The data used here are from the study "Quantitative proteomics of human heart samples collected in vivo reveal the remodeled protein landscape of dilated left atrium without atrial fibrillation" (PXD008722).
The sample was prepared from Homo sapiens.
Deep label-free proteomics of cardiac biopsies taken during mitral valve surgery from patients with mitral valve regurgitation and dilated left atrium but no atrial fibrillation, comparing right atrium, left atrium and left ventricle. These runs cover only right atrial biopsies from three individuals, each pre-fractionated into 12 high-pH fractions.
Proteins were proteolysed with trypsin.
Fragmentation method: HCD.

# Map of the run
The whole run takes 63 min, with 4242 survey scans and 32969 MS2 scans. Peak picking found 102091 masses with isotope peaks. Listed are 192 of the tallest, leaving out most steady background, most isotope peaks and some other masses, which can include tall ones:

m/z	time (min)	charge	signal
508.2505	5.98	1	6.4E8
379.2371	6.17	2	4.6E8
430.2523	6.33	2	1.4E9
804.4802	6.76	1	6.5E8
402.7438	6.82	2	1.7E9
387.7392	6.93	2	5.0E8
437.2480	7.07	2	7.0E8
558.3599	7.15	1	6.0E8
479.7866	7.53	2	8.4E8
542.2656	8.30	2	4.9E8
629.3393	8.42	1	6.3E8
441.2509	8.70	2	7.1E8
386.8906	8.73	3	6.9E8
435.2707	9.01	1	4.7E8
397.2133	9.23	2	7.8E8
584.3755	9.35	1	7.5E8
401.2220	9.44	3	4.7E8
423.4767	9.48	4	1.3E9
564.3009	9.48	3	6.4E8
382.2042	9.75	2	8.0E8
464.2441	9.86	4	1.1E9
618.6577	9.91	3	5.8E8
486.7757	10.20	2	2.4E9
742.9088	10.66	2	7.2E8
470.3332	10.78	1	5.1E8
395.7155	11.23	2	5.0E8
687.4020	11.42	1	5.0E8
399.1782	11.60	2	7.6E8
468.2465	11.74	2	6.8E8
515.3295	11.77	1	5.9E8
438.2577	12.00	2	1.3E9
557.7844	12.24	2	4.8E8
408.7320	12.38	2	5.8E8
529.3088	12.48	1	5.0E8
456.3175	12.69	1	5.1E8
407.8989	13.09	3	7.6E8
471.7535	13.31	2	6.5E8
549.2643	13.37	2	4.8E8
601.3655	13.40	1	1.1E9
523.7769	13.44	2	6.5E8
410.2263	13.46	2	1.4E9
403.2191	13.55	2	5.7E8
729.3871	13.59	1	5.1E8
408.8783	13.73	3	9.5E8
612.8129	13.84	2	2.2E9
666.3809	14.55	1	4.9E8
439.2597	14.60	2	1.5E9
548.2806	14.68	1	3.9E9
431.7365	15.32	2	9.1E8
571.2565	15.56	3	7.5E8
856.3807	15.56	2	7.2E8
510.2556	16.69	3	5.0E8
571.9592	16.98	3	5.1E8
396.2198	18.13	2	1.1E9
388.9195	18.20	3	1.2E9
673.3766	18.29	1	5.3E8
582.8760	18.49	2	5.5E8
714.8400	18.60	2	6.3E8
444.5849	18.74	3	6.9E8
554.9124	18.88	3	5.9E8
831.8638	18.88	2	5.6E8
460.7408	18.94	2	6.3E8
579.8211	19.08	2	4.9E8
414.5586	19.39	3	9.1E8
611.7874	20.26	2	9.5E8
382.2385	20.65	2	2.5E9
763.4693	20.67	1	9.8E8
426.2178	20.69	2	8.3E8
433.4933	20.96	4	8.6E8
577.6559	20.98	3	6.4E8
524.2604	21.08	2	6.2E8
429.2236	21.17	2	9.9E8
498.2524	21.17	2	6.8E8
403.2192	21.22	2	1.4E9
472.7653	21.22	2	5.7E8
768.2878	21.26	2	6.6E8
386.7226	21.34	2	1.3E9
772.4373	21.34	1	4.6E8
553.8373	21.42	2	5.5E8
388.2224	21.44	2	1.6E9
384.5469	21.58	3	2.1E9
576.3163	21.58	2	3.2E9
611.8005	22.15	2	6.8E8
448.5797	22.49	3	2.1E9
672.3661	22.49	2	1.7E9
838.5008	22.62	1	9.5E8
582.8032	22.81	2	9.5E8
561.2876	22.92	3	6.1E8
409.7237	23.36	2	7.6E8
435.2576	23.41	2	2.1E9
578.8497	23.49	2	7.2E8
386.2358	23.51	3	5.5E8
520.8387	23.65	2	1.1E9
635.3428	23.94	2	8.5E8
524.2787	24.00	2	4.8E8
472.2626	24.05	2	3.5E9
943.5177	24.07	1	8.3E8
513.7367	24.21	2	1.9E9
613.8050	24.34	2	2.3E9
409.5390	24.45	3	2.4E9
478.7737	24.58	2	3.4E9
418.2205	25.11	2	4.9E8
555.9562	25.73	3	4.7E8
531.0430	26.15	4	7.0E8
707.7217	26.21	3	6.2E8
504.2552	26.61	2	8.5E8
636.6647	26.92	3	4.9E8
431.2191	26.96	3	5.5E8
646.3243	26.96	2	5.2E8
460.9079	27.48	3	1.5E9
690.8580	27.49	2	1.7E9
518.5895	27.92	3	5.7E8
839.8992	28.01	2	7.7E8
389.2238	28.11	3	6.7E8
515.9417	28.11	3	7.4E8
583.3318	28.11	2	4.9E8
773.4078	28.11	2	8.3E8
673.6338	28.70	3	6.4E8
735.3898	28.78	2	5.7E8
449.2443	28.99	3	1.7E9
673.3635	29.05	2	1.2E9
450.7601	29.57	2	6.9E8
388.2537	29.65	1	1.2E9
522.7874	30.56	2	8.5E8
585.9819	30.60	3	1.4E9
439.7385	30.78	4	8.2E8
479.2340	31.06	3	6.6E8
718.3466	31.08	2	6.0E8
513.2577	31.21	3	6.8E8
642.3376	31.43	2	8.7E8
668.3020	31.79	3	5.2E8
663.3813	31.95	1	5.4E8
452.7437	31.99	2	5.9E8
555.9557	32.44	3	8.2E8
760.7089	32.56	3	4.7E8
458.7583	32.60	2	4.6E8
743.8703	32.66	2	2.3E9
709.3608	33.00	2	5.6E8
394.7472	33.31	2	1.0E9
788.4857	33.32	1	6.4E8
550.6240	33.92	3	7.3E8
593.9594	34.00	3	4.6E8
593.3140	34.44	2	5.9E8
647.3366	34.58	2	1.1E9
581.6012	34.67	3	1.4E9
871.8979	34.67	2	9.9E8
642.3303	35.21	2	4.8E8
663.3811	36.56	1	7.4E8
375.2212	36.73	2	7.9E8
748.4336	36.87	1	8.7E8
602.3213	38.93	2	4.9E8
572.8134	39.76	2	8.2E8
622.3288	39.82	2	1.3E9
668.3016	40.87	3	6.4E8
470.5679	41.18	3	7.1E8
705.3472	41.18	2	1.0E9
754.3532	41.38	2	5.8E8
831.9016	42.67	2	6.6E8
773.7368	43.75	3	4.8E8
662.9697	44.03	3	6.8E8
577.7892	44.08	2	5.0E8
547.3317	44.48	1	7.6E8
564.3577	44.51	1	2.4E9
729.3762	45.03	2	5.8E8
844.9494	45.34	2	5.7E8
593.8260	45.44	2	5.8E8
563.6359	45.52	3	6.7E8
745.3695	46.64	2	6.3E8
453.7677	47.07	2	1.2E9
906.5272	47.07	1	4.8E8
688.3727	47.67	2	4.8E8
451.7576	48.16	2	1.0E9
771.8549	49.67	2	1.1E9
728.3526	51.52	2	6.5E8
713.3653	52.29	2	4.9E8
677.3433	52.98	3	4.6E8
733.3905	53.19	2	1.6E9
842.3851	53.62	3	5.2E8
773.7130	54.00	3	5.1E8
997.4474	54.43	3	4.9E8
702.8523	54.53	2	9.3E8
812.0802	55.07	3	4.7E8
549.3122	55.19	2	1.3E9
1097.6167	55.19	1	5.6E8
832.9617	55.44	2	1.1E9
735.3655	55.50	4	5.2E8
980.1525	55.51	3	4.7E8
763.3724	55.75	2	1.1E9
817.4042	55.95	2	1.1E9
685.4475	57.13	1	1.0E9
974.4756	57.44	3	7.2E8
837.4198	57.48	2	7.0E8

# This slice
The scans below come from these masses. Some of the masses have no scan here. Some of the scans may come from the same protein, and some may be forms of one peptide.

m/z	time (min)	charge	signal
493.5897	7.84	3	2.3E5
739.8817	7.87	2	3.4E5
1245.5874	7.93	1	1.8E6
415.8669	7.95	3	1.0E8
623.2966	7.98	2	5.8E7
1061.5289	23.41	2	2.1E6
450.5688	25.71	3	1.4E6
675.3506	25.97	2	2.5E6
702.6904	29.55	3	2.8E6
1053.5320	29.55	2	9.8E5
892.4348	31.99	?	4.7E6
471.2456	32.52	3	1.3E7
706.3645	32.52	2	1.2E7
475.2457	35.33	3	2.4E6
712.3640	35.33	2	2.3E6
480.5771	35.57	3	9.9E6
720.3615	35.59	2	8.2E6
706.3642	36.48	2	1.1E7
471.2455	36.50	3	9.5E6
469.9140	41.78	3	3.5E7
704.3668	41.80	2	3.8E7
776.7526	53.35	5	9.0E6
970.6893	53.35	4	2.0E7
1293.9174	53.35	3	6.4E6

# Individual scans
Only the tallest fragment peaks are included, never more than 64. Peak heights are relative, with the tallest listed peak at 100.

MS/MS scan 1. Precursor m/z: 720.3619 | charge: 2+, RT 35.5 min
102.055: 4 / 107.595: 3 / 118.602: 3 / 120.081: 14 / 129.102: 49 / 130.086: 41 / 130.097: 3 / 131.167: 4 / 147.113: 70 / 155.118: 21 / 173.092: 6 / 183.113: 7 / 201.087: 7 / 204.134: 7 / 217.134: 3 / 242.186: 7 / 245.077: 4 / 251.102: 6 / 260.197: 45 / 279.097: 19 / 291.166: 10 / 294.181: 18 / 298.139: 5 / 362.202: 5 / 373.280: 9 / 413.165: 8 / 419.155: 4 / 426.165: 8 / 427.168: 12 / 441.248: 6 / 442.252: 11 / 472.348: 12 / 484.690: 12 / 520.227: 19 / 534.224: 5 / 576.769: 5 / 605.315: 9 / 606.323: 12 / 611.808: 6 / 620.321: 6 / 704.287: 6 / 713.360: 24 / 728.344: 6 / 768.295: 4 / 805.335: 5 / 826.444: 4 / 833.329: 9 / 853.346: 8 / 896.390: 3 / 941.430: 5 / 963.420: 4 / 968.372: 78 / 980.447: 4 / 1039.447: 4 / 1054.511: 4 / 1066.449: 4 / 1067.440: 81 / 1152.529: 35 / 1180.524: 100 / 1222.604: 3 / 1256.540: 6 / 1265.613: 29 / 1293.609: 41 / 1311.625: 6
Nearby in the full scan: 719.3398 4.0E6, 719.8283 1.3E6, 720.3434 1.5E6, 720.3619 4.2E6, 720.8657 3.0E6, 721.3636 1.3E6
Peak assignments:
m/z 147.11: y1
m/z 260.20: y2
m/z 373.28: y3
m/z 472.35: y4
m/z 620.32: y9++
m/z 201.09: b2
m/z 419.16: b3
m/z 853.35: b6
m/z 968.37: b7
m/z 484.69: b7++
m/z 1067.44: b8
m/z 534.22: b8++
m/z 1180.52: b9
m/z 1293.61: b10
m/z 129.10: y1-H2O
m/z 130.09: y1-NH3
m/z 242.19: y2-H2O
m/z 1222.60: y9-NH3
m/z 611.81: y9-NH3++
m/z 173.09: a2
m/z 1039.45: a8
m/z 1152.53: a9
m/z 1265.61: a10
m/z 102.06: imm. E
Candidate: AEW(+31.99)YRDDVLLK - fairly high, 90%

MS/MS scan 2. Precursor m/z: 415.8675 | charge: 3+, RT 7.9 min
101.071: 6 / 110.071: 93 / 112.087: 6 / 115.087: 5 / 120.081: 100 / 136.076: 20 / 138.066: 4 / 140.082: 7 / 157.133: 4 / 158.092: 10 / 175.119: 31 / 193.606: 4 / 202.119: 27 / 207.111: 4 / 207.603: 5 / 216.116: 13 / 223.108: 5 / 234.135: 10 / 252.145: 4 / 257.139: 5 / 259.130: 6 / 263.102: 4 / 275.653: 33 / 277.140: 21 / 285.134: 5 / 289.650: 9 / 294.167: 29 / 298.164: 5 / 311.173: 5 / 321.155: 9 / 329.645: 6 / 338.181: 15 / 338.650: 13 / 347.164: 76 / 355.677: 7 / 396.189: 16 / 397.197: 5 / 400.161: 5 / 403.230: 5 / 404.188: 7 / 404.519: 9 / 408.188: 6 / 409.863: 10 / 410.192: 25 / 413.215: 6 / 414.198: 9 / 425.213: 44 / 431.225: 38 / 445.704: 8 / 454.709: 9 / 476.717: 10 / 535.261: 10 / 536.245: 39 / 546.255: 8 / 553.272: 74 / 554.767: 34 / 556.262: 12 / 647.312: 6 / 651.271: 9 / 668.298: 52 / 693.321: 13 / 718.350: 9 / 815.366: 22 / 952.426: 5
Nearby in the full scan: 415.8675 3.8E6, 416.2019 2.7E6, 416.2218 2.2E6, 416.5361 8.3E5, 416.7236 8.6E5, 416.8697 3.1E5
Peak assignments:
m/z 175.12: y1
m/z 338.18: y2
m/z 425.21: y3
m/z 553.27: y4
m/z 277.14: y4++
m/z 668.30: y5
m/z 815.37: y6
m/z 408.19: y6++
m/z 952.43: y7
m/z 476.72: y7++
m/z 554.77: y8++
m/z 294.17: b2
m/z 431.23: b3
m/z 216.12: b3++
m/z 289.65: b4++
m/z 693.32: b5
m/z 347.16: b5++
m/z 454.71: b7++
m/z 536.25: b8++
m/z 158.09: y1-NH3
m/z 321.16: y2-NH3
m/z 535.26: y4-H2O
m/z 651.27: y5-NH3
m/z 546.26: y8-NH3++
m/z 413.22: b3-H2O
m/z 414.20: b3-NH3
m/z 207.11: b3-H2O++
m/z 207.60: b3-NH3++
m/z 338.65: b5-NH3++
m/z 445.70: b7-H2O++
m/z 403.23: a3
m/z 409.86: p-H2O+++
m/z 410.19: p-NH3+++
m/z 257.14: internal HF-CO
m/z 263.10: internal FD
m/z 285.13: internal HF
m/z 400.16: internal HFD
m/z 556.26: internal RHFD
m/z 101.07: imm. Q
m/z 110.07: imm. H
m/z 112.09: imm. R-NH3
m/z 120.08: imm. F
m/z 136.08: imm. Y
Candidate: HRHFDQSYR - high, 99%

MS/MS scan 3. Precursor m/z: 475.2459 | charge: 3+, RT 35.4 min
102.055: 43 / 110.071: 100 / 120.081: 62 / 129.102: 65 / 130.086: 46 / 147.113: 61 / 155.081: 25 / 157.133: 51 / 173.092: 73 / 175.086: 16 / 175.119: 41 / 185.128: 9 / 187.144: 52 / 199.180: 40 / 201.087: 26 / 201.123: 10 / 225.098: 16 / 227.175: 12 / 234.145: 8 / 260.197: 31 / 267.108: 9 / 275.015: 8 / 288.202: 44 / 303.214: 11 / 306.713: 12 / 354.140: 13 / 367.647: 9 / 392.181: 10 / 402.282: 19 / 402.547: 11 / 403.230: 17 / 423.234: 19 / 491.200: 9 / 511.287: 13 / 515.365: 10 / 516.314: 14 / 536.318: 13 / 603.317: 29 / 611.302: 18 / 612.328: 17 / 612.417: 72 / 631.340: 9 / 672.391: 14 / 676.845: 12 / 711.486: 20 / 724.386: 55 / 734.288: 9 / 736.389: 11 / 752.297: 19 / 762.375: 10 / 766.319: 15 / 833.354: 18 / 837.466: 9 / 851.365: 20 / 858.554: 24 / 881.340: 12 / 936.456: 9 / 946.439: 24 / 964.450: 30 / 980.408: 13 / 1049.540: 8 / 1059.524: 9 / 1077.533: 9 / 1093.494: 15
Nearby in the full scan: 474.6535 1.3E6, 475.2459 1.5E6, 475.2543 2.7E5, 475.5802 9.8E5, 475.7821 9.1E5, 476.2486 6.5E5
Relative to scan 1, this peptide measures about 15.99 Da lighter. Recurring here: that scan's b2, y1 and y2. Moved by the same mass, divided by the ion's charge: that scan's y9++ to 612.33.
Peak assignments:
m/z 147.11: y1
m/z 260.20: y2
m/z 187.14: y3++
m/z 511.29: y8++
m/z 612.33: y9++
m/z 676.85: y10++
m/z 201.09: b2
m/z 129.10: y1-H2O
m/z 130.09: y1-NH3
m/z 603.32: y9-H2O++
m/z 173.09: a2
m/z 102.06: imm. E
Candidate: AEW(+15.99)YRDDVLLK - fairly high, 90%

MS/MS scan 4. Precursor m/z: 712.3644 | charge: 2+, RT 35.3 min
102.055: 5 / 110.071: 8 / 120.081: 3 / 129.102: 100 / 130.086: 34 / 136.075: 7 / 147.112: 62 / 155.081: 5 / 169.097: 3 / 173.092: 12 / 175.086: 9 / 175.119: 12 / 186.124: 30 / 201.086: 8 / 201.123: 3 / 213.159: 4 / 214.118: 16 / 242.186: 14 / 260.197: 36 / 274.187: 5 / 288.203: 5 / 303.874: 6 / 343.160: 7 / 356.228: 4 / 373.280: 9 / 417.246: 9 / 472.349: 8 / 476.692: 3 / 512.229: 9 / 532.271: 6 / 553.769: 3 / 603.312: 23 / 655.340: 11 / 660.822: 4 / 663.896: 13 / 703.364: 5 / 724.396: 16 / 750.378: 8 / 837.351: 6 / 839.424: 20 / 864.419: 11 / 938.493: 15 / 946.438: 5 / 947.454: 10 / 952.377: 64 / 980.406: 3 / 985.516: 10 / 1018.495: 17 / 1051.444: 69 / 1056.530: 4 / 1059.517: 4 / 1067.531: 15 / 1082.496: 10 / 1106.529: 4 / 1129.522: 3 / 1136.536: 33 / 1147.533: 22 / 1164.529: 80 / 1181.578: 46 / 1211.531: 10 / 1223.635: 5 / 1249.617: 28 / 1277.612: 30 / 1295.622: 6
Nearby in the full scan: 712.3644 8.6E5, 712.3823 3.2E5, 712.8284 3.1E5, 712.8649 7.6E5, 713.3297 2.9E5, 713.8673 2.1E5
Same neutral mass as scan 3, at another charge and at about the same time. Recurring here: scan 3's b2, y1 and y2.
Peak assignments:
m/z 147.11: y1
m/z 260.20: y2
m/z 373.28: y3
m/z 472.35: y4
m/z 1223.64: y9
m/z 201.09: b2
m/z 837.35: b6
m/z 952.38: b7
m/z 476.69: b7++
m/z 1051.44: b8
m/z 1164.53: b9
m/z 1277.61: b10
m/z 129.10: y1-H2O
m/z 130.09: y1-NH3
m/z 242.19: y2-H2O
m/z 603.31: y9-H2O++
m/z 173.09: a2
m/z 1136.54: a9
m/z 1249.62: a10
m/z 703.36: p-H2O++
m/z 213.16: internal VL
m/z 102.06: imm. E
m/z 136.08: imm. Y
Candidate: AEW(+15.99)YRDDVLLK - medium, 70%

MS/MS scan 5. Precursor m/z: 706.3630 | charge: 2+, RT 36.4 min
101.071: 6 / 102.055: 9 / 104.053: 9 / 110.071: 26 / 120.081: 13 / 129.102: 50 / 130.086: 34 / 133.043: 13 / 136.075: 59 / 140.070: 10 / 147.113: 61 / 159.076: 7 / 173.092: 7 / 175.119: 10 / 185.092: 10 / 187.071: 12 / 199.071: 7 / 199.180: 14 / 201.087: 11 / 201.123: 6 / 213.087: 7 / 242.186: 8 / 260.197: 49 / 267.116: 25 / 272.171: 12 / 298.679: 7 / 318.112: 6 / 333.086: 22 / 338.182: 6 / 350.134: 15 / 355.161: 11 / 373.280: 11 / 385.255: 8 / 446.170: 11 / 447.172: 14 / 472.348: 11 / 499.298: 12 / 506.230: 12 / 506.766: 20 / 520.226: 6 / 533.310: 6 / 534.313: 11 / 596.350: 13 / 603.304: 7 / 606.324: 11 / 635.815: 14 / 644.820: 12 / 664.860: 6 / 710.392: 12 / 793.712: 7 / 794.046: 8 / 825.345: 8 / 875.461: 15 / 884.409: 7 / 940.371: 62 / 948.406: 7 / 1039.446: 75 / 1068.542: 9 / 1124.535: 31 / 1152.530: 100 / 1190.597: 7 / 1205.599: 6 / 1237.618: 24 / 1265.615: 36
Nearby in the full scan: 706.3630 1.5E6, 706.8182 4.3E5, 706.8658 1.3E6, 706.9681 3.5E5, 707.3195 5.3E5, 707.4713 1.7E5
Relative to scan 3, the neutral mass is about 12.00 Da lighter. The peaks in common include scan 3's b2, y1 and y2. Moved by the same mass, divided by the ion's charge: scan 3's y9++ to 606.32.
Peak assignments:
m/z 147.11: y1
m/z 260.20: y2
m/z 373.28: y3
m/z 472.35: y4
m/z 606.32: y9++
m/z 201.09: b2
m/z 825.35: b6
m/z 940.37: b7
m/z 1039.45: b8
m/z 520.23: b8++
m/z 1152.53: b9
m/z 1265.62: b10
m/z 129.10: y1-H2O
m/z 130.09: y1-NH3
m/z 242.19: y2-H2O
m/z 173.09: a2
m/z 1124.54: a9
m/z 1237.62: a10
m/z 102.06: imm. E
m/z 136.08: imm. Y
Candidate: AEW(+3.99)YRDDVLLK - fairly high, 85%

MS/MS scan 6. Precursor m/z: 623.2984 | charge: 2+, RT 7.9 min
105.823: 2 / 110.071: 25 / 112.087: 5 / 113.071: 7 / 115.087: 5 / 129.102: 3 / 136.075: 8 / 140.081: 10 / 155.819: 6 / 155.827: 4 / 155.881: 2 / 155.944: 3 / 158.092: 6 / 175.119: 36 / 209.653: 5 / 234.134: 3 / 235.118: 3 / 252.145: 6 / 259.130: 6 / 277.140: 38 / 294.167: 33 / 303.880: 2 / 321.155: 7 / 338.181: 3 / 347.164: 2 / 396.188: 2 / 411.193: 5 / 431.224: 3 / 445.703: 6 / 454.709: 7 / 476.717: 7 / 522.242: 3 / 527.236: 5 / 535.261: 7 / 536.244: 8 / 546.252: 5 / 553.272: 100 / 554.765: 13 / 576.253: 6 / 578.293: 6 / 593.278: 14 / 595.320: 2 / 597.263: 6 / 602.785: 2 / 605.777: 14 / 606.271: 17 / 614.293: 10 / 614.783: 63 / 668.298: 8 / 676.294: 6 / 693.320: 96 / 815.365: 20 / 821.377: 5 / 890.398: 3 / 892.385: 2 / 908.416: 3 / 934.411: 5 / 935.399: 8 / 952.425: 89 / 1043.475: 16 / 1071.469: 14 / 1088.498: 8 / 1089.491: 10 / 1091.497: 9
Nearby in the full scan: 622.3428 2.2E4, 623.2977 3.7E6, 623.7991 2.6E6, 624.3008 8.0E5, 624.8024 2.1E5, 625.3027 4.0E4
The same neutral mass as scan 2, at another charge and at about the same time. The peaks in common include scan 2's y2, y4, y4++, y5, y6, y7, y7++ and y8++.
Peak assignments:
m/z 175.12: y1
m/z 338.18: y2
m/z 553.27: y4
m/z 277.14: y4++
m/z 668.30: y5
m/z 815.37: y6
m/z 952.43: y7
m/z 476.72: y7++
m/z 554.77: y8++
m/z 294.17: b2
m/z 431.22: b3
m/z 578.29: b4
m/z 693.32: b5
m/z 347.16: b5++
m/z 821.38: b6
m/z 411.19: b6++
m/z 908.42: b7
m/z 454.71: b7++
m/z 1071.47: b8
m/z 536.24: b8++
m/z 158.09: y1-NH3
m/z 321.16: y2-NH3
m/z 535.26: y4-H2O
m/z 934.41: y7-H2O
m/z 935.40: y7-NH3
m/z 1091.50: y8-NH3
m/z 546.25: y8-NH3++
m/z 676.29: b5-NH3
m/z 890.40: b7-H2O
m/z 445.70: b7-H2O++
m/z 527.24: b8-H2O++
m/z 1043.48: a8
m/z 614.29: p-H2O++
m/z 614.78: p-NH3++
m/z 110.07: imm. H
m/z 112.09: imm. R-NH3
m/z 136.08: imm. Y
Candidate: HRHFDQSYR - high, 99%

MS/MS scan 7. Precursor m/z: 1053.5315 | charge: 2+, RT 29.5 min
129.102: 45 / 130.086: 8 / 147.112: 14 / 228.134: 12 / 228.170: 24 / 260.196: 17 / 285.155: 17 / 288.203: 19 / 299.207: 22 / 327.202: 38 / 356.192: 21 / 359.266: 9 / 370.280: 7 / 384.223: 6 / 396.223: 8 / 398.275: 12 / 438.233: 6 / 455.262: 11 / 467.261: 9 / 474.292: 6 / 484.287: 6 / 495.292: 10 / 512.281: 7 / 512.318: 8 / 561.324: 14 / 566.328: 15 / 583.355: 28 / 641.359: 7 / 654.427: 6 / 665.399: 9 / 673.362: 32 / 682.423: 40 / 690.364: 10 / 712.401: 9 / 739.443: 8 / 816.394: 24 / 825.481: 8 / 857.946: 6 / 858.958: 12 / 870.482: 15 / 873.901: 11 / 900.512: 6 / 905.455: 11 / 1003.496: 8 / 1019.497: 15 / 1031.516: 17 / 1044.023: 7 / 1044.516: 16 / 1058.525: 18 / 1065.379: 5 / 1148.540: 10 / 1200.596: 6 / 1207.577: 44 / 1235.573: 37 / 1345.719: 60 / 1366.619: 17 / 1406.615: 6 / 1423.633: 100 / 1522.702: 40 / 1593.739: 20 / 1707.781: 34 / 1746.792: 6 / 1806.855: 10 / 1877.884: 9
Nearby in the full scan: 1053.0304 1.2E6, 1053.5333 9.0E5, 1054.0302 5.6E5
Peak assignments:
m/z 147.11: y1
m/z 260.20: y2
m/z 359.27: y3
m/z 474.29: y4
m/z 561.32: y5
m/z 690.36: y6
m/z 905.46: y8
m/z 1019.50: y9
m/z 1148.54: y10
m/z 1235.57: y11
m/z 1366.62: y12
m/z 1423.63: y13
m/z 1522.70: y14
m/z 1593.74: y15
m/z 1707.78: y16
m/z 1806.86: y17
m/z 1877.88: y18
m/z 1003.50: y19++
m/z 228.17: b2
m/z 299.21: b3
m/z 398.28: b4
m/z 512.32: b5
m/z 583.36: b6
m/z 682.42: b7
m/z 739.44: b8
m/z 870.48: b9
m/z 1200.60: b12
m/z 816.39: b16++
m/z 1746.79: b17
m/z 873.90: b17++
m/z 129.10: y1-H2O
m/z 130.09: y1-NH3
m/z 1406.62: y13-NH3
m/z 495.29: b5-NH3
m/z 566.33: b6-NH3
m/z 665.40: b7-NH3
m/z 370.28: a4
m/z 654.43: a7
m/z 1044.02: p-H2O++
m/z 1044.52: p-NH3++
m/z 228.13: internal AVG
m/z 285.16: internal AVN
m/z 356.19: internal AVNA
m/z 384.22: internal VNAV
Candidate: VKAVNAVGMSENSQESDVIK picked at isotope +1 - high, 99%

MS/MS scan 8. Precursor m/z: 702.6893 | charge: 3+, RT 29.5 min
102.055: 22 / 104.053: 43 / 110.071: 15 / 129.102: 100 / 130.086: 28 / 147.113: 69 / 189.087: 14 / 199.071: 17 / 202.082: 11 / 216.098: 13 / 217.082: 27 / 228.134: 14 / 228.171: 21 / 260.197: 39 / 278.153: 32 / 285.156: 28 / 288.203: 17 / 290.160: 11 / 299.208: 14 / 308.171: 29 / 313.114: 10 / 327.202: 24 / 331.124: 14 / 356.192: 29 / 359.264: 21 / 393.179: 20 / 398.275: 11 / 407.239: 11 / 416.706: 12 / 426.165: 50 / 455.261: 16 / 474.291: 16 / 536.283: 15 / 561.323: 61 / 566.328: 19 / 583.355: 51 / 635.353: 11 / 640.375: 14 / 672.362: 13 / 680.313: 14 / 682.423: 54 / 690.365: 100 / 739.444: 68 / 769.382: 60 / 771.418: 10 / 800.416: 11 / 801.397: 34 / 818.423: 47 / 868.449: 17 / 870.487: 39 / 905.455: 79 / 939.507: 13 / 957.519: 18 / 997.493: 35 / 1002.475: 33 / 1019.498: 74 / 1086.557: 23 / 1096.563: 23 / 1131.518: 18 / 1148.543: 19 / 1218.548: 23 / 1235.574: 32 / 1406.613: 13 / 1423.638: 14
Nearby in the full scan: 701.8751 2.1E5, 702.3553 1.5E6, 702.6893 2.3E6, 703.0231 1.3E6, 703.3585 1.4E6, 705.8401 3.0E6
Peak assignments:
m/z 147.11: y1
m/z 260.20: y2
m/z 359.26: y3
m/z 474.29: y4
m/z 561.32: y5
m/z 690.37: y6
m/z 818.42: y7
m/z 905.46: y8
m/z 1019.50: y9
m/z 1148.54: y10
m/z 1235.57: y11
m/z 1423.64: y13
m/z 228.17: b2
m/z 299.21: b3
m/z 398.28: b4
m/z 583.36: b6
m/z 682.42: b7
m/z 739.44: b8
m/z 870.49: b9
m/z 957.52: b10
m/z 1086.56: b11
m/z 129.10: y1-H2O
m/z 130.09: y1-NH3
m/z 800.42: y7-H2O
m/z 801.40: y7-NH3
m/z 1002.48: y9-NH3
m/z 1131.52: y10-NH3
m/z 1218.55: y11-NH3
m/z 1406.61: y13-NH3
m/z 566.33: b6-NH3
m/z 939.51: b10-H2O
m/z 189.09: internal SE-CO
m/z 199.07: internal SE-H2O
m/z 202.08: internal NS
m/z 216.10: internal SQ
m/z 217.08: internal SE
m/z 228.13: internal AVG
m/z 285.16: internal AVN
m/z 313.11: internal SEN-H2O
m/z 331.12: internal SEN
m/z 356.19: internal AVNA
m/z 102.06: imm. E
m/z 104.05: imm. M
Candidate: VKAVNAVGMSENSQESDVIK picked at isotope +1 - high, 99%

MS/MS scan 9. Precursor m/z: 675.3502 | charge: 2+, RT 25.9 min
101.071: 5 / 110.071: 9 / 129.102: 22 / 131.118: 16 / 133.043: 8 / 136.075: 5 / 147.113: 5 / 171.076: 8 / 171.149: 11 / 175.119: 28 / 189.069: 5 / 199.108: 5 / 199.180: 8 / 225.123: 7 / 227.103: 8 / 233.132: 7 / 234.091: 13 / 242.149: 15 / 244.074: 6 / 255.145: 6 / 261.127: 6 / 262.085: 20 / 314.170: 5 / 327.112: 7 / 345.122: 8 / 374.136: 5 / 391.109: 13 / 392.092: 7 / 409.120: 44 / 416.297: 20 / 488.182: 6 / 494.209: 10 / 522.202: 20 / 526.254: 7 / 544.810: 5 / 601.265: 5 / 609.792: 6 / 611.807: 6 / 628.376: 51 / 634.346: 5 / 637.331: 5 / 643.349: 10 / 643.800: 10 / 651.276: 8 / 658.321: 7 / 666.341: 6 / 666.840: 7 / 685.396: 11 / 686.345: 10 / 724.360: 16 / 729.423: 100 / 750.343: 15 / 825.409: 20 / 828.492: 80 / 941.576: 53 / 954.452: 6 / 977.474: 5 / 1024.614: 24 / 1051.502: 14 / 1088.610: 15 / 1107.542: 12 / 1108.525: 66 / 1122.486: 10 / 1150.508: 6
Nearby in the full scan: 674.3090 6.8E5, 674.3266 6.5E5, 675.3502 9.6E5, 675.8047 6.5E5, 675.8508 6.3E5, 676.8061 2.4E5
Peak assignments:
m/z 175.12: y1
m/z 416.30: y3
m/z 628.38: y5
m/z 729.42: y6
m/z 828.49: y7
m/z 941.58: y8
m/z 1088.61: y9
m/z 544.81: y9++
m/z 262.09: b2
m/z 409.12: b3
m/z 522.20: b4
m/z 1024.61: y9-CH4SO
m/z 244.07: b2-H2O
m/z 345.12: b3-CH4SO
m/z 391.11: b3-H2O
m/z 658.32: b6-CH4SO
m/z 133.04: a1
m/z 234.09: a2
m/z 494.21: a4
m/z 643.35: p-CH4SO++
m/z 666.34: p-H2O++
m/z 666.84: p-NH3++
m/z 199.11: internal TP
m/z 233.13: internal M(+15.99)L-CO
m/z 261.13: internal M(+15.99)L
Candidate: C(+57.02)TM(+15.99)LVTPDLKR - high, 99%

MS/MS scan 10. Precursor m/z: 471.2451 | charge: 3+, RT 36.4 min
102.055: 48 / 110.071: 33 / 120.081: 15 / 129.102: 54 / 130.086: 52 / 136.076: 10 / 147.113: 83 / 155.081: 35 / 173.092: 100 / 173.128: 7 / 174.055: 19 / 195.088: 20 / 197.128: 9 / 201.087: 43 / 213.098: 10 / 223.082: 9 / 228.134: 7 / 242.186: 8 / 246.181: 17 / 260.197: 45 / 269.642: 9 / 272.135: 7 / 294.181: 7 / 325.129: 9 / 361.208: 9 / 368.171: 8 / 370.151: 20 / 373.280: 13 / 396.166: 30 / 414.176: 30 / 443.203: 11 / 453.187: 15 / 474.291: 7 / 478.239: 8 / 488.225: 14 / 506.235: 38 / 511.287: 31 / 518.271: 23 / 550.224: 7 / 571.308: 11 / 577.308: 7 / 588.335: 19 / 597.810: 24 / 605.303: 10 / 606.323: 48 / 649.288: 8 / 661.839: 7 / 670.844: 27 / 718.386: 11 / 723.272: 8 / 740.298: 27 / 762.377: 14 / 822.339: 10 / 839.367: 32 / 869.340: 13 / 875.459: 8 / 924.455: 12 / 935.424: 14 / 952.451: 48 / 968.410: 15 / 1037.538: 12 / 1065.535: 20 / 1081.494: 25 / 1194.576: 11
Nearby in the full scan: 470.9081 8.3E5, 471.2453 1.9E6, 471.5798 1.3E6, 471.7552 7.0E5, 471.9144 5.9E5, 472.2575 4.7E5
The same neutral mass as scan 5, in a different charge state and at about the same time. Recurring here: that scan's b2, y1, y2, y3 and y9++.
Peak assignments:
m/z 147.11: y1
m/z 260.20: y2
m/z 373.28: y3
m/z 511.29: y8++
m/z 606.32: y9++
m/z 670.84: y10++
m/z 201.09: b2
m/z 129.10: y1-H2O
m/z 130.09: y1-NH3
m/z 242.19: y2-H2O
m/z 597.81: y9-NH3++
m/z 661.84: y10-H2O++
m/z 173.09: a2
m/z 550.22: internal YRDD
m/z 102.06: imm. E
m/z 136.08: imm. Y
Candidate: AEW(+3.99)YRDDVLLK - fairly high, 90%

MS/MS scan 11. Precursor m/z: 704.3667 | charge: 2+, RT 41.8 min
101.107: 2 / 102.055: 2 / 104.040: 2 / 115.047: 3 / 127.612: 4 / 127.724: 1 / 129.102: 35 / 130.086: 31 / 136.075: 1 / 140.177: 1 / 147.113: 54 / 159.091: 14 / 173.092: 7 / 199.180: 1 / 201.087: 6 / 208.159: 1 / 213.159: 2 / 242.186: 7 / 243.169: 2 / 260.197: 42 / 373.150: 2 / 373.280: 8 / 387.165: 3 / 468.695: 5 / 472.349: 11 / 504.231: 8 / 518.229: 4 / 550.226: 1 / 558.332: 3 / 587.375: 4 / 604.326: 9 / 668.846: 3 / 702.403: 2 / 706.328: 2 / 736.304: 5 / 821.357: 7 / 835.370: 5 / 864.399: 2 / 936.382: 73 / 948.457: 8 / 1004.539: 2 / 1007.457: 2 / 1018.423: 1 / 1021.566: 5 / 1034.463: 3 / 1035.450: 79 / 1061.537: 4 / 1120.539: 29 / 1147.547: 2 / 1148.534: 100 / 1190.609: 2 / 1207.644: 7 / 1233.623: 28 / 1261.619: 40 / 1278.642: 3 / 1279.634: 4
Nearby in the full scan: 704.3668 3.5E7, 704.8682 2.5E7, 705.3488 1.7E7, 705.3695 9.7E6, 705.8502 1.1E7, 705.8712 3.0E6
Relative to scan 5, the neutral mass is about 3.99 Da lighter. The peaks in common include scan 5's b2, y1, y2, y3 and y4. Moved by the same mass, divided by the ion's charge: scan 5's b6 to 821.36, b7 to 936.38, b8 to 1035.45, b8++ to 518.23, b9 to 1148.53.
Peak assignments:
m/z 147.11: y1
m/z 260.20: y2
m/z 373.28: y3
m/z 472.35: y4
m/z 587.38: y5
m/z 702.40: y6
m/z 1021.57: y8
m/z 1207.64: y9
m/z 604.33: y9++
m/z 668.85: y10++
m/z 201.09: b2
m/z 387.17: b3
m/z 550.23: b4
m/z 706.33: b5
m/z 821.36: b6
m/z 936.38: b7
m/z 468.70: b7++
m/z 1035.45: b8
m/z 518.23: b8++
m/z 1148.53: b9
m/z 1261.62: b10
m/z 129.10: y1-H2O
m/z 130.09: y1-NH3
m/z 242.19: y2-H2O
m/z 243.17: y2-NH3
m/z 1004.54: y8-NH3
m/z 1190.61: y9-NH3
m/z 1018.42: b8-NH3
m/z 173.09: a2
m/z 1007.46: a8
m/z 1120.54: a9
m/z 1233.62: a10
m/z 213.16: internal VL
m/z 101.11: imm. K
m/z 102.06: imm. E
m/z 136.08: imm. Y
m/z 159.09: imm. W
Candidate: AEWYRDDVLLK - high, 99%

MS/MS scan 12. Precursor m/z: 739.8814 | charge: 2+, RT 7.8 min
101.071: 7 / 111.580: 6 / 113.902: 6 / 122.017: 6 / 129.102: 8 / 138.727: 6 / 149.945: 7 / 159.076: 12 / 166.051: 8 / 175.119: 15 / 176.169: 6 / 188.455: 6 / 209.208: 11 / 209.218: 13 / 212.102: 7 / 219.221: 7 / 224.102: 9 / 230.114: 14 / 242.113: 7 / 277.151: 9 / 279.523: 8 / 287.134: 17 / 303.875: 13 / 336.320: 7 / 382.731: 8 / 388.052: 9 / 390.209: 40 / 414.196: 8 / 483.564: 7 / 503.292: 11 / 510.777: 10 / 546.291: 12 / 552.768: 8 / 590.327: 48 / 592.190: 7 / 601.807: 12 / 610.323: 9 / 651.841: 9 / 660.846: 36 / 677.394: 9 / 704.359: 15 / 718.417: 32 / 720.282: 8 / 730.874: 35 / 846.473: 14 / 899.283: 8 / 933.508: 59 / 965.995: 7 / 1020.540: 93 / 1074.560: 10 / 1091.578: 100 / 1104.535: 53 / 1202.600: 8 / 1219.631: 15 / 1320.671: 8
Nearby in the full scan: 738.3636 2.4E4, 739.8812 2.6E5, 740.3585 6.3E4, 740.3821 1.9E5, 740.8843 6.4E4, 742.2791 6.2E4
Peak assignments:
m/z 175.12: y1
m/z 390.21: y3
m/z 503.29: y4
m/z 590.33: y5
m/z 718.42: y6
m/z 846.47: y7
m/z 933.51: y8
m/z 1020.54: y9
m/z 510.78: y9++
m/z 1091.58: y10
m/z 546.29: y10++
m/z 1219.63: y11
m/z 610.32: y11++
m/z 1320.67: y12
m/z 660.85: y12++
m/z 704.36: y13++
m/z 159.08: b2
m/z 1074.56: y10-NH3
m/z 1202.60: y11-NH3
m/z 601.81: y11-NH3++
m/z 651.84: y12-H2O++
m/z 242.11: b3-H2O
m/z 730.87: p-H2O++
m/z 212.10: internal TQ-H2O
m/z 230.11: internal TQ
m/z 287.13: internal QAS
m/z 101.07: imm. Q
Candidate: ASTQASSQKSLSQR - high, 99%

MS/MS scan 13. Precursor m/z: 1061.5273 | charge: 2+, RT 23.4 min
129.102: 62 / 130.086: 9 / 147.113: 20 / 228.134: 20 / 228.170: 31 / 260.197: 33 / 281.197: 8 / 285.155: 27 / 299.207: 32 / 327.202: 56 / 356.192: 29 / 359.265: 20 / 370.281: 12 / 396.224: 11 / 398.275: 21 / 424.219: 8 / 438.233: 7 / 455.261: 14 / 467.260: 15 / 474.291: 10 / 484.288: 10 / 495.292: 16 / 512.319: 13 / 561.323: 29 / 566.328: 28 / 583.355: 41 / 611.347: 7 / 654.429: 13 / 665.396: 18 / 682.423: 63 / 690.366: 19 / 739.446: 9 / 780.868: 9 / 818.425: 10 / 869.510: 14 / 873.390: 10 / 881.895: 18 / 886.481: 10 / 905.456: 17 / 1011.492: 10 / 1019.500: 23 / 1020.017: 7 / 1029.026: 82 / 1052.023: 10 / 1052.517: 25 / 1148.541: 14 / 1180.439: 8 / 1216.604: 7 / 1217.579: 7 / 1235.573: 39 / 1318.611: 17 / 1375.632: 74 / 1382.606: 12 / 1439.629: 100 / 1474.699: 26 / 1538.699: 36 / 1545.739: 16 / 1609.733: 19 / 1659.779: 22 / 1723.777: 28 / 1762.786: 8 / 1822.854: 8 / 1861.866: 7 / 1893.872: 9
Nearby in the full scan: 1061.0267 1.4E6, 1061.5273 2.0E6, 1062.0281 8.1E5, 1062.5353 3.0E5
Peak assignments:
m/z 147.11: y1
m/z 260.20: y2
m/z 359.27: y3
m/z 474.29: y4
m/z 561.32: y5
m/z 690.37: y6
m/z 818.43: y7
m/z 905.46: y8
m/z 1019.50: y9
m/z 1148.54: y10
m/z 1235.57: y11
m/z 1382.61: y12
m/z 1439.63: y13
m/z 1538.70: y14
m/z 1609.73: y15
m/z 1723.78: y16
m/z 1822.85: y17
m/z 1893.87: y18
m/z 1011.49: y19++
m/z 228.17: b2
m/z 299.21: b3
m/z 398.28: b4
m/z 512.32: b5
m/z 583.36: b6
m/z 682.42: b7
m/z 739.45: b8
m/z 886.48: b9
m/z 1216.60: b12
m/z 780.87: b15++
m/z 1762.79: b17
m/z 881.90: b17++
m/z 1861.87: b18
m/z 129.10: y1-H2O
m/z 130.09: y1-NH3
m/z 1318.61: y12-CH4SO
m/z 1375.63: y13-CH4SO
m/z 1474.70: y14-CH4SO
m/z 1545.74: y15-CH4SO
m/z 1659.78: y16-CH4SO
m/z 281.20: b3-H2O
m/z 495.29: b5-NH3
m/z 566.33: b6-NH3
m/z 665.40: b7-NH3
m/z 873.39: b17-NH3++
m/z 370.28: a4
m/z 654.43: a7
m/z 1029.03: p-CH4SO++
m/z 1052.02: p-H2O++
m/z 1052.52: p-NH3++
m/z 228.13: internal AVG
m/z 285.16: internal AVN
m/z 356.19: internal AVNA
Candidate: VKAVNAVGM(+15.99)SENSQESDVIK picked at isotope +1 - high, 99%

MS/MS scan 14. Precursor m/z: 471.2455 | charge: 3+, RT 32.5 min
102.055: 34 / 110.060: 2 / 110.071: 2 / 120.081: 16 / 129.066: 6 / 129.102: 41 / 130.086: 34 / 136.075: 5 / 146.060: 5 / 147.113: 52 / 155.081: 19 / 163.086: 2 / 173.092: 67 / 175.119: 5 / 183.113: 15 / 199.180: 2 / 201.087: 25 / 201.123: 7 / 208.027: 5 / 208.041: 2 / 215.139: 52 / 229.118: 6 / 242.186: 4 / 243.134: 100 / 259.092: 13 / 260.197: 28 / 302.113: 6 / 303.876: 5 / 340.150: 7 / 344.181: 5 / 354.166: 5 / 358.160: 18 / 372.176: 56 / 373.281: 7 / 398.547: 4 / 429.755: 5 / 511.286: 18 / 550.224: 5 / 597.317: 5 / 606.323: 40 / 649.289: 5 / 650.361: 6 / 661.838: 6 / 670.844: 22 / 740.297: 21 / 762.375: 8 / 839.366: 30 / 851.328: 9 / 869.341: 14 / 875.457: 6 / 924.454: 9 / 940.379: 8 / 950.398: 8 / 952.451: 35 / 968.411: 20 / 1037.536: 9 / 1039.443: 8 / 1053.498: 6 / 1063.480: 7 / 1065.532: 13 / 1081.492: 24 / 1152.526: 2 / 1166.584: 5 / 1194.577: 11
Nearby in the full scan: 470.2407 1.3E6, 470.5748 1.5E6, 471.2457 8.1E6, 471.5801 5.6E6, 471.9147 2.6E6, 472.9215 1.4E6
The same precursor as scan 10, but 4 min earlier. Recurring here: that scan's b2, y1, y2, y3, y8++, y9++ and y10++.
Peak assignments:
m/z 147.11: y1
m/z 260.20: y2
m/z 373.28: y3
m/z 429.76: y7++
m/z 511.29: y8++
m/z 606.32: y9++
m/z 670.84: y10++
m/z 201.09: b2
m/z 940.38: b7
m/z 1039.44: b8
m/z 1152.53: b9
m/z 129.10: y1-H2O
m/z 130.09: y1-NH3
m/z 242.19: y2-H2O
m/z 597.32: y9-H2O++
m/z 661.84: y10-H2O++
m/z 173.09: a2
m/z 550.22: internal YRDD
m/z 102.06: imm. E
m/z 136.08: imm. Y
Candidate: AEW(+3.99)YRDDVLLK - fairly high, 90%

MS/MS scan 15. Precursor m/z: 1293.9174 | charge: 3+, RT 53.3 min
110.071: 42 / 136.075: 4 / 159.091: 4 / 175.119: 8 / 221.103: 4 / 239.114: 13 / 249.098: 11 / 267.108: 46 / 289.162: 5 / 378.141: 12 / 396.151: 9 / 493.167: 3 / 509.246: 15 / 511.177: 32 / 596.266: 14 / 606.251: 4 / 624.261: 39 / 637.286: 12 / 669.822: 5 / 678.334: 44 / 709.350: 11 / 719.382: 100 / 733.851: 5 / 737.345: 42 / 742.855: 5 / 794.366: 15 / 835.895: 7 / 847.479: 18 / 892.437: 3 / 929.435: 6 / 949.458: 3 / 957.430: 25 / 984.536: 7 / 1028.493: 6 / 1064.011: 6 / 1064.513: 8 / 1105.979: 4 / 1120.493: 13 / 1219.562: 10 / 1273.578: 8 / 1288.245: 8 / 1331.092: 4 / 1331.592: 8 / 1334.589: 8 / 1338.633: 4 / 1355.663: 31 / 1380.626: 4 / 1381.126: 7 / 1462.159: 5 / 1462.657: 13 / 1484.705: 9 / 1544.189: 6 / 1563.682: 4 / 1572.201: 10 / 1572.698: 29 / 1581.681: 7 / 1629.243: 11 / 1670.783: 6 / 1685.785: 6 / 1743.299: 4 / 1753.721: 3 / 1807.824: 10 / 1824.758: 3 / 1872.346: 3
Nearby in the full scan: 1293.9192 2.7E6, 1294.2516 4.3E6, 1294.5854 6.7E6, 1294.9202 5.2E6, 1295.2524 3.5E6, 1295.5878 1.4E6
Peak assignments:
m/z 175.12: y1
m/z 289.16: y2
m/z 509.25: y4
m/z 719.38: y6
m/z 847.48: y7
m/z 984.54: y8
m/z 1355.66: y11
m/z 678.33: y11++
m/z 1484.71: y12
m/z 742.86: y12++
m/z 1670.78: y13
m/z 835.90: y13++
m/z 892.44: y14++
m/z 949.46: y15++
m/z 1028.49: y17++
m/z 1064.01: y18++
m/z 1273.58: y21++
m/z 1331.09: y22++
m/z 1380.63: y23++
m/z 1462.16: y24++
m/z 1572.20: y26++
m/z 267.11: b2
m/z 396.15: b3
m/z 511.18: b4
m/z 624.26: b5
m/z 737.35: b6
m/z 794.37: b7
m/z 957.43: b8
m/z 1120.49: b9
m/z 1219.56: b10
m/z 1334.59: b11
m/z 1753.72: b14
m/z 1824.76: b15
m/z 1338.63: y11-NH3
m/z 669.82: y11-NH3++
m/z 733.85: y12-H2O++
m/z 1563.68: y26-NH3++
m/z 249.10: b2-H2O
m/z 378.14: b3-H2O
m/z 493.17: b4-H2O
m/z 606.25: b5-H2O
m/z 239.11: a2
m/z 596.27: a5
m/z 709.35: a6
m/z 929.44: a8
m/z 1288.25: p-NH3+++
m/z 637.29: internal PC(+57.02)NHK
m/z 110.07: imm. H
m/z 136.08: imm. Y
m/z 159.09: imm. W
m/z 1064.51: y18++ isotope
m/z 1331.59: y22++ isotope
m/z 1381.13: y23++ isotope
m/z 1462.66: y24++ isotope
m/z 1572.70: y26++ isotope
Candidate: HEEDLLGYYVDC(+57.02)C(+57.02)VAGTNLWEPC(+57.02)NHKPIGYNR - high, 99%

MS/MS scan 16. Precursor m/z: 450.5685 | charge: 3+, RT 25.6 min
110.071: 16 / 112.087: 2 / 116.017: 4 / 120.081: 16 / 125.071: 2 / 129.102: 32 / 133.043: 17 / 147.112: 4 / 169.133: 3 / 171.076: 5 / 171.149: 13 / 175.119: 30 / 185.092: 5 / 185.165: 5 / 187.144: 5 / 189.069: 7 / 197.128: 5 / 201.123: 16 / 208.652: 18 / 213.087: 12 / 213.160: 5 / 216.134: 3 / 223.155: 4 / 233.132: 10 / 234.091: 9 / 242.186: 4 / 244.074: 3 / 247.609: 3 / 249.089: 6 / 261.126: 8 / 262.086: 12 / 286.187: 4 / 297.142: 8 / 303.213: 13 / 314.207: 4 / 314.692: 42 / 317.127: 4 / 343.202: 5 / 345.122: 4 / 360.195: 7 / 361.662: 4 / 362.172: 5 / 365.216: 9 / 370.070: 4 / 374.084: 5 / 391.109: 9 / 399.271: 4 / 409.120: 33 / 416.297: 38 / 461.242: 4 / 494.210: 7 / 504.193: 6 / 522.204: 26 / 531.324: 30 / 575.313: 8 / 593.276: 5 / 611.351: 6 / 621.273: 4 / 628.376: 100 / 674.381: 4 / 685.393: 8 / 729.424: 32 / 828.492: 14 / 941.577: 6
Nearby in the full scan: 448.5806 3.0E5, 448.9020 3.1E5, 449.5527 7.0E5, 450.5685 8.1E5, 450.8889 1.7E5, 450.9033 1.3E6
Same neutral mass as scan 9, in a different charge state and at about the same time. Recurring here: scan 9's b3, b4, y1, y3, y5, y6, y7 and y8.
Peak assignments:
m/z 175.12: y1
m/z 303.21: y2
m/z 416.30: y3
m/z 208.65: y3++
m/z 531.32: y4
m/z 628.38: y5
m/z 314.69: y5++
m/z 729.42: y6
m/z 365.22: y6++
m/z 828.49: y7
m/z 941.58: y8
m/z 262.09: b2
m/z 409.12: b3
m/z 522.20: b4
m/z 621.27: b5
m/z 286.19: y2-NH3
m/z 399.27: y3-NH3
m/z 611.35: y5-NH3
m/z 244.07: b2-H2O
m/z 345.12: b3-CH4SO
m/z 391.11: b3-H2O
m/z 504.19: b4-H2O
m/z 133.04: a1
m/z 234.09: a2
m/z 494.21: a4
m/z 593.28: a5
m/z 185.09: internal PD-CO
m/z 185.17: internal LV-CO
m/z 201.12: internal VT
m/z 213.09: internal PD
m/z 213.16: internal LV
m/z 233.13: internal M(+15.99)L-CO
m/z 242.19: internal LK
m/z 249.09: internal TM(+15.99)
m/z 261.13: internal M(+15.99)L
m/z 314.21: internal LVT
m/z 360.20: internal M(+15.99)LV
m/z 362.17: internal TM(+15.99)L
m/z 461.24: internal TM(+15.99)LV
m/z 112.09: imm. R-NH3
Candidate: C(+57.02)TM(+15.99)LVTPDLKR - high, 99%

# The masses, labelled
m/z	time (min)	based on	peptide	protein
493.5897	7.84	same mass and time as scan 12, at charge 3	ASTQASSQKSLSQR	MYOM2
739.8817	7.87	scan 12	ASTQASSQKSLSQR	MYOM2
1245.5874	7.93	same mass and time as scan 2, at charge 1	HRHFDQSYR	MYOM2
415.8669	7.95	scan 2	HRHFDQSYR	MYOM2
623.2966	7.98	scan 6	HRHFDQSYR	MYOM2
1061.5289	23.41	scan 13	VKAVNAVGM(+15.99)SENSQESDVIK picked at isotope +1	MYOM2
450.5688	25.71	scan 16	C(+57.02)TM(+15.99)LVTPDLKR	MYOM2
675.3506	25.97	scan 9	C(+57.02)TM(+15.99)LVTPDLKR	MYOM2
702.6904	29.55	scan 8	VKAVNAVGMSENSQESDVIK picked at isotope +1	MYOM2
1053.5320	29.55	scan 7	VKAVNAVGMSENSQESDVIK picked at isotope +1	MYOM2
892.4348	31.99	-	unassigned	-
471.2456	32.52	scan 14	AEW(+3.99)YRDDVLLK	MYOM2
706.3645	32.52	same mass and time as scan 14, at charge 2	AEW(+3.99)YRDDVLLK	MYOM2
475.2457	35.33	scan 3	AEW(+15.99)YRDDVLLK	MYOM2
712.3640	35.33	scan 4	AEW(+15.99)YRDDVLLK (uncertain)	MYOM2, if the peptide is right
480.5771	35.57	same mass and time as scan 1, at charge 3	AEW(+31.99)YRDDVLLK	MYOM2
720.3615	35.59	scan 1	AEW(+31.99)YRDDVLLK	MYOM2
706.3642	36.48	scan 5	AEW(+3.99)YRDDVLLK	MYOM2
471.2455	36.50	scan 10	AEW(+3.99)YRDDVLLK	MYOM2
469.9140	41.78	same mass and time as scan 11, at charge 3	AEWYRDDVLLK	MYOM2
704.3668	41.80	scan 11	AEWYRDDVLLK	MYOM2
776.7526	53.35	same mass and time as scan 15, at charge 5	HEEDLLGYYVDC(+57.02)C(+57.02)VAGTNLWEPC(+57.02)NHKPIGYNR	MYOM2
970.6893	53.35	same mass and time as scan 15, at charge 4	HEEDLLGYYVDC(+57.02)C(+57.02)VAGTNLWEPC(+57.02)NHKPIGYNR	MYOM2
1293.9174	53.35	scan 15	HEEDLLGYYVDC(+57.02)C(+57.02)VAGTNLWEPC(+57.02)NHKPIGYNR	MYOM2

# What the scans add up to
- Scans 1, 2, 3, 5, 6, 7, 8, 9, 10, 11, 12, 13, 14, 15 and 16: 6 peptides of Myomesin-2 (MYOM2, P54296). These scans cover residues 13-21, 38-51, 299-309, 314-324, 637-668 and 684-703 of its 1465 residues. Scan 4 may belong here too.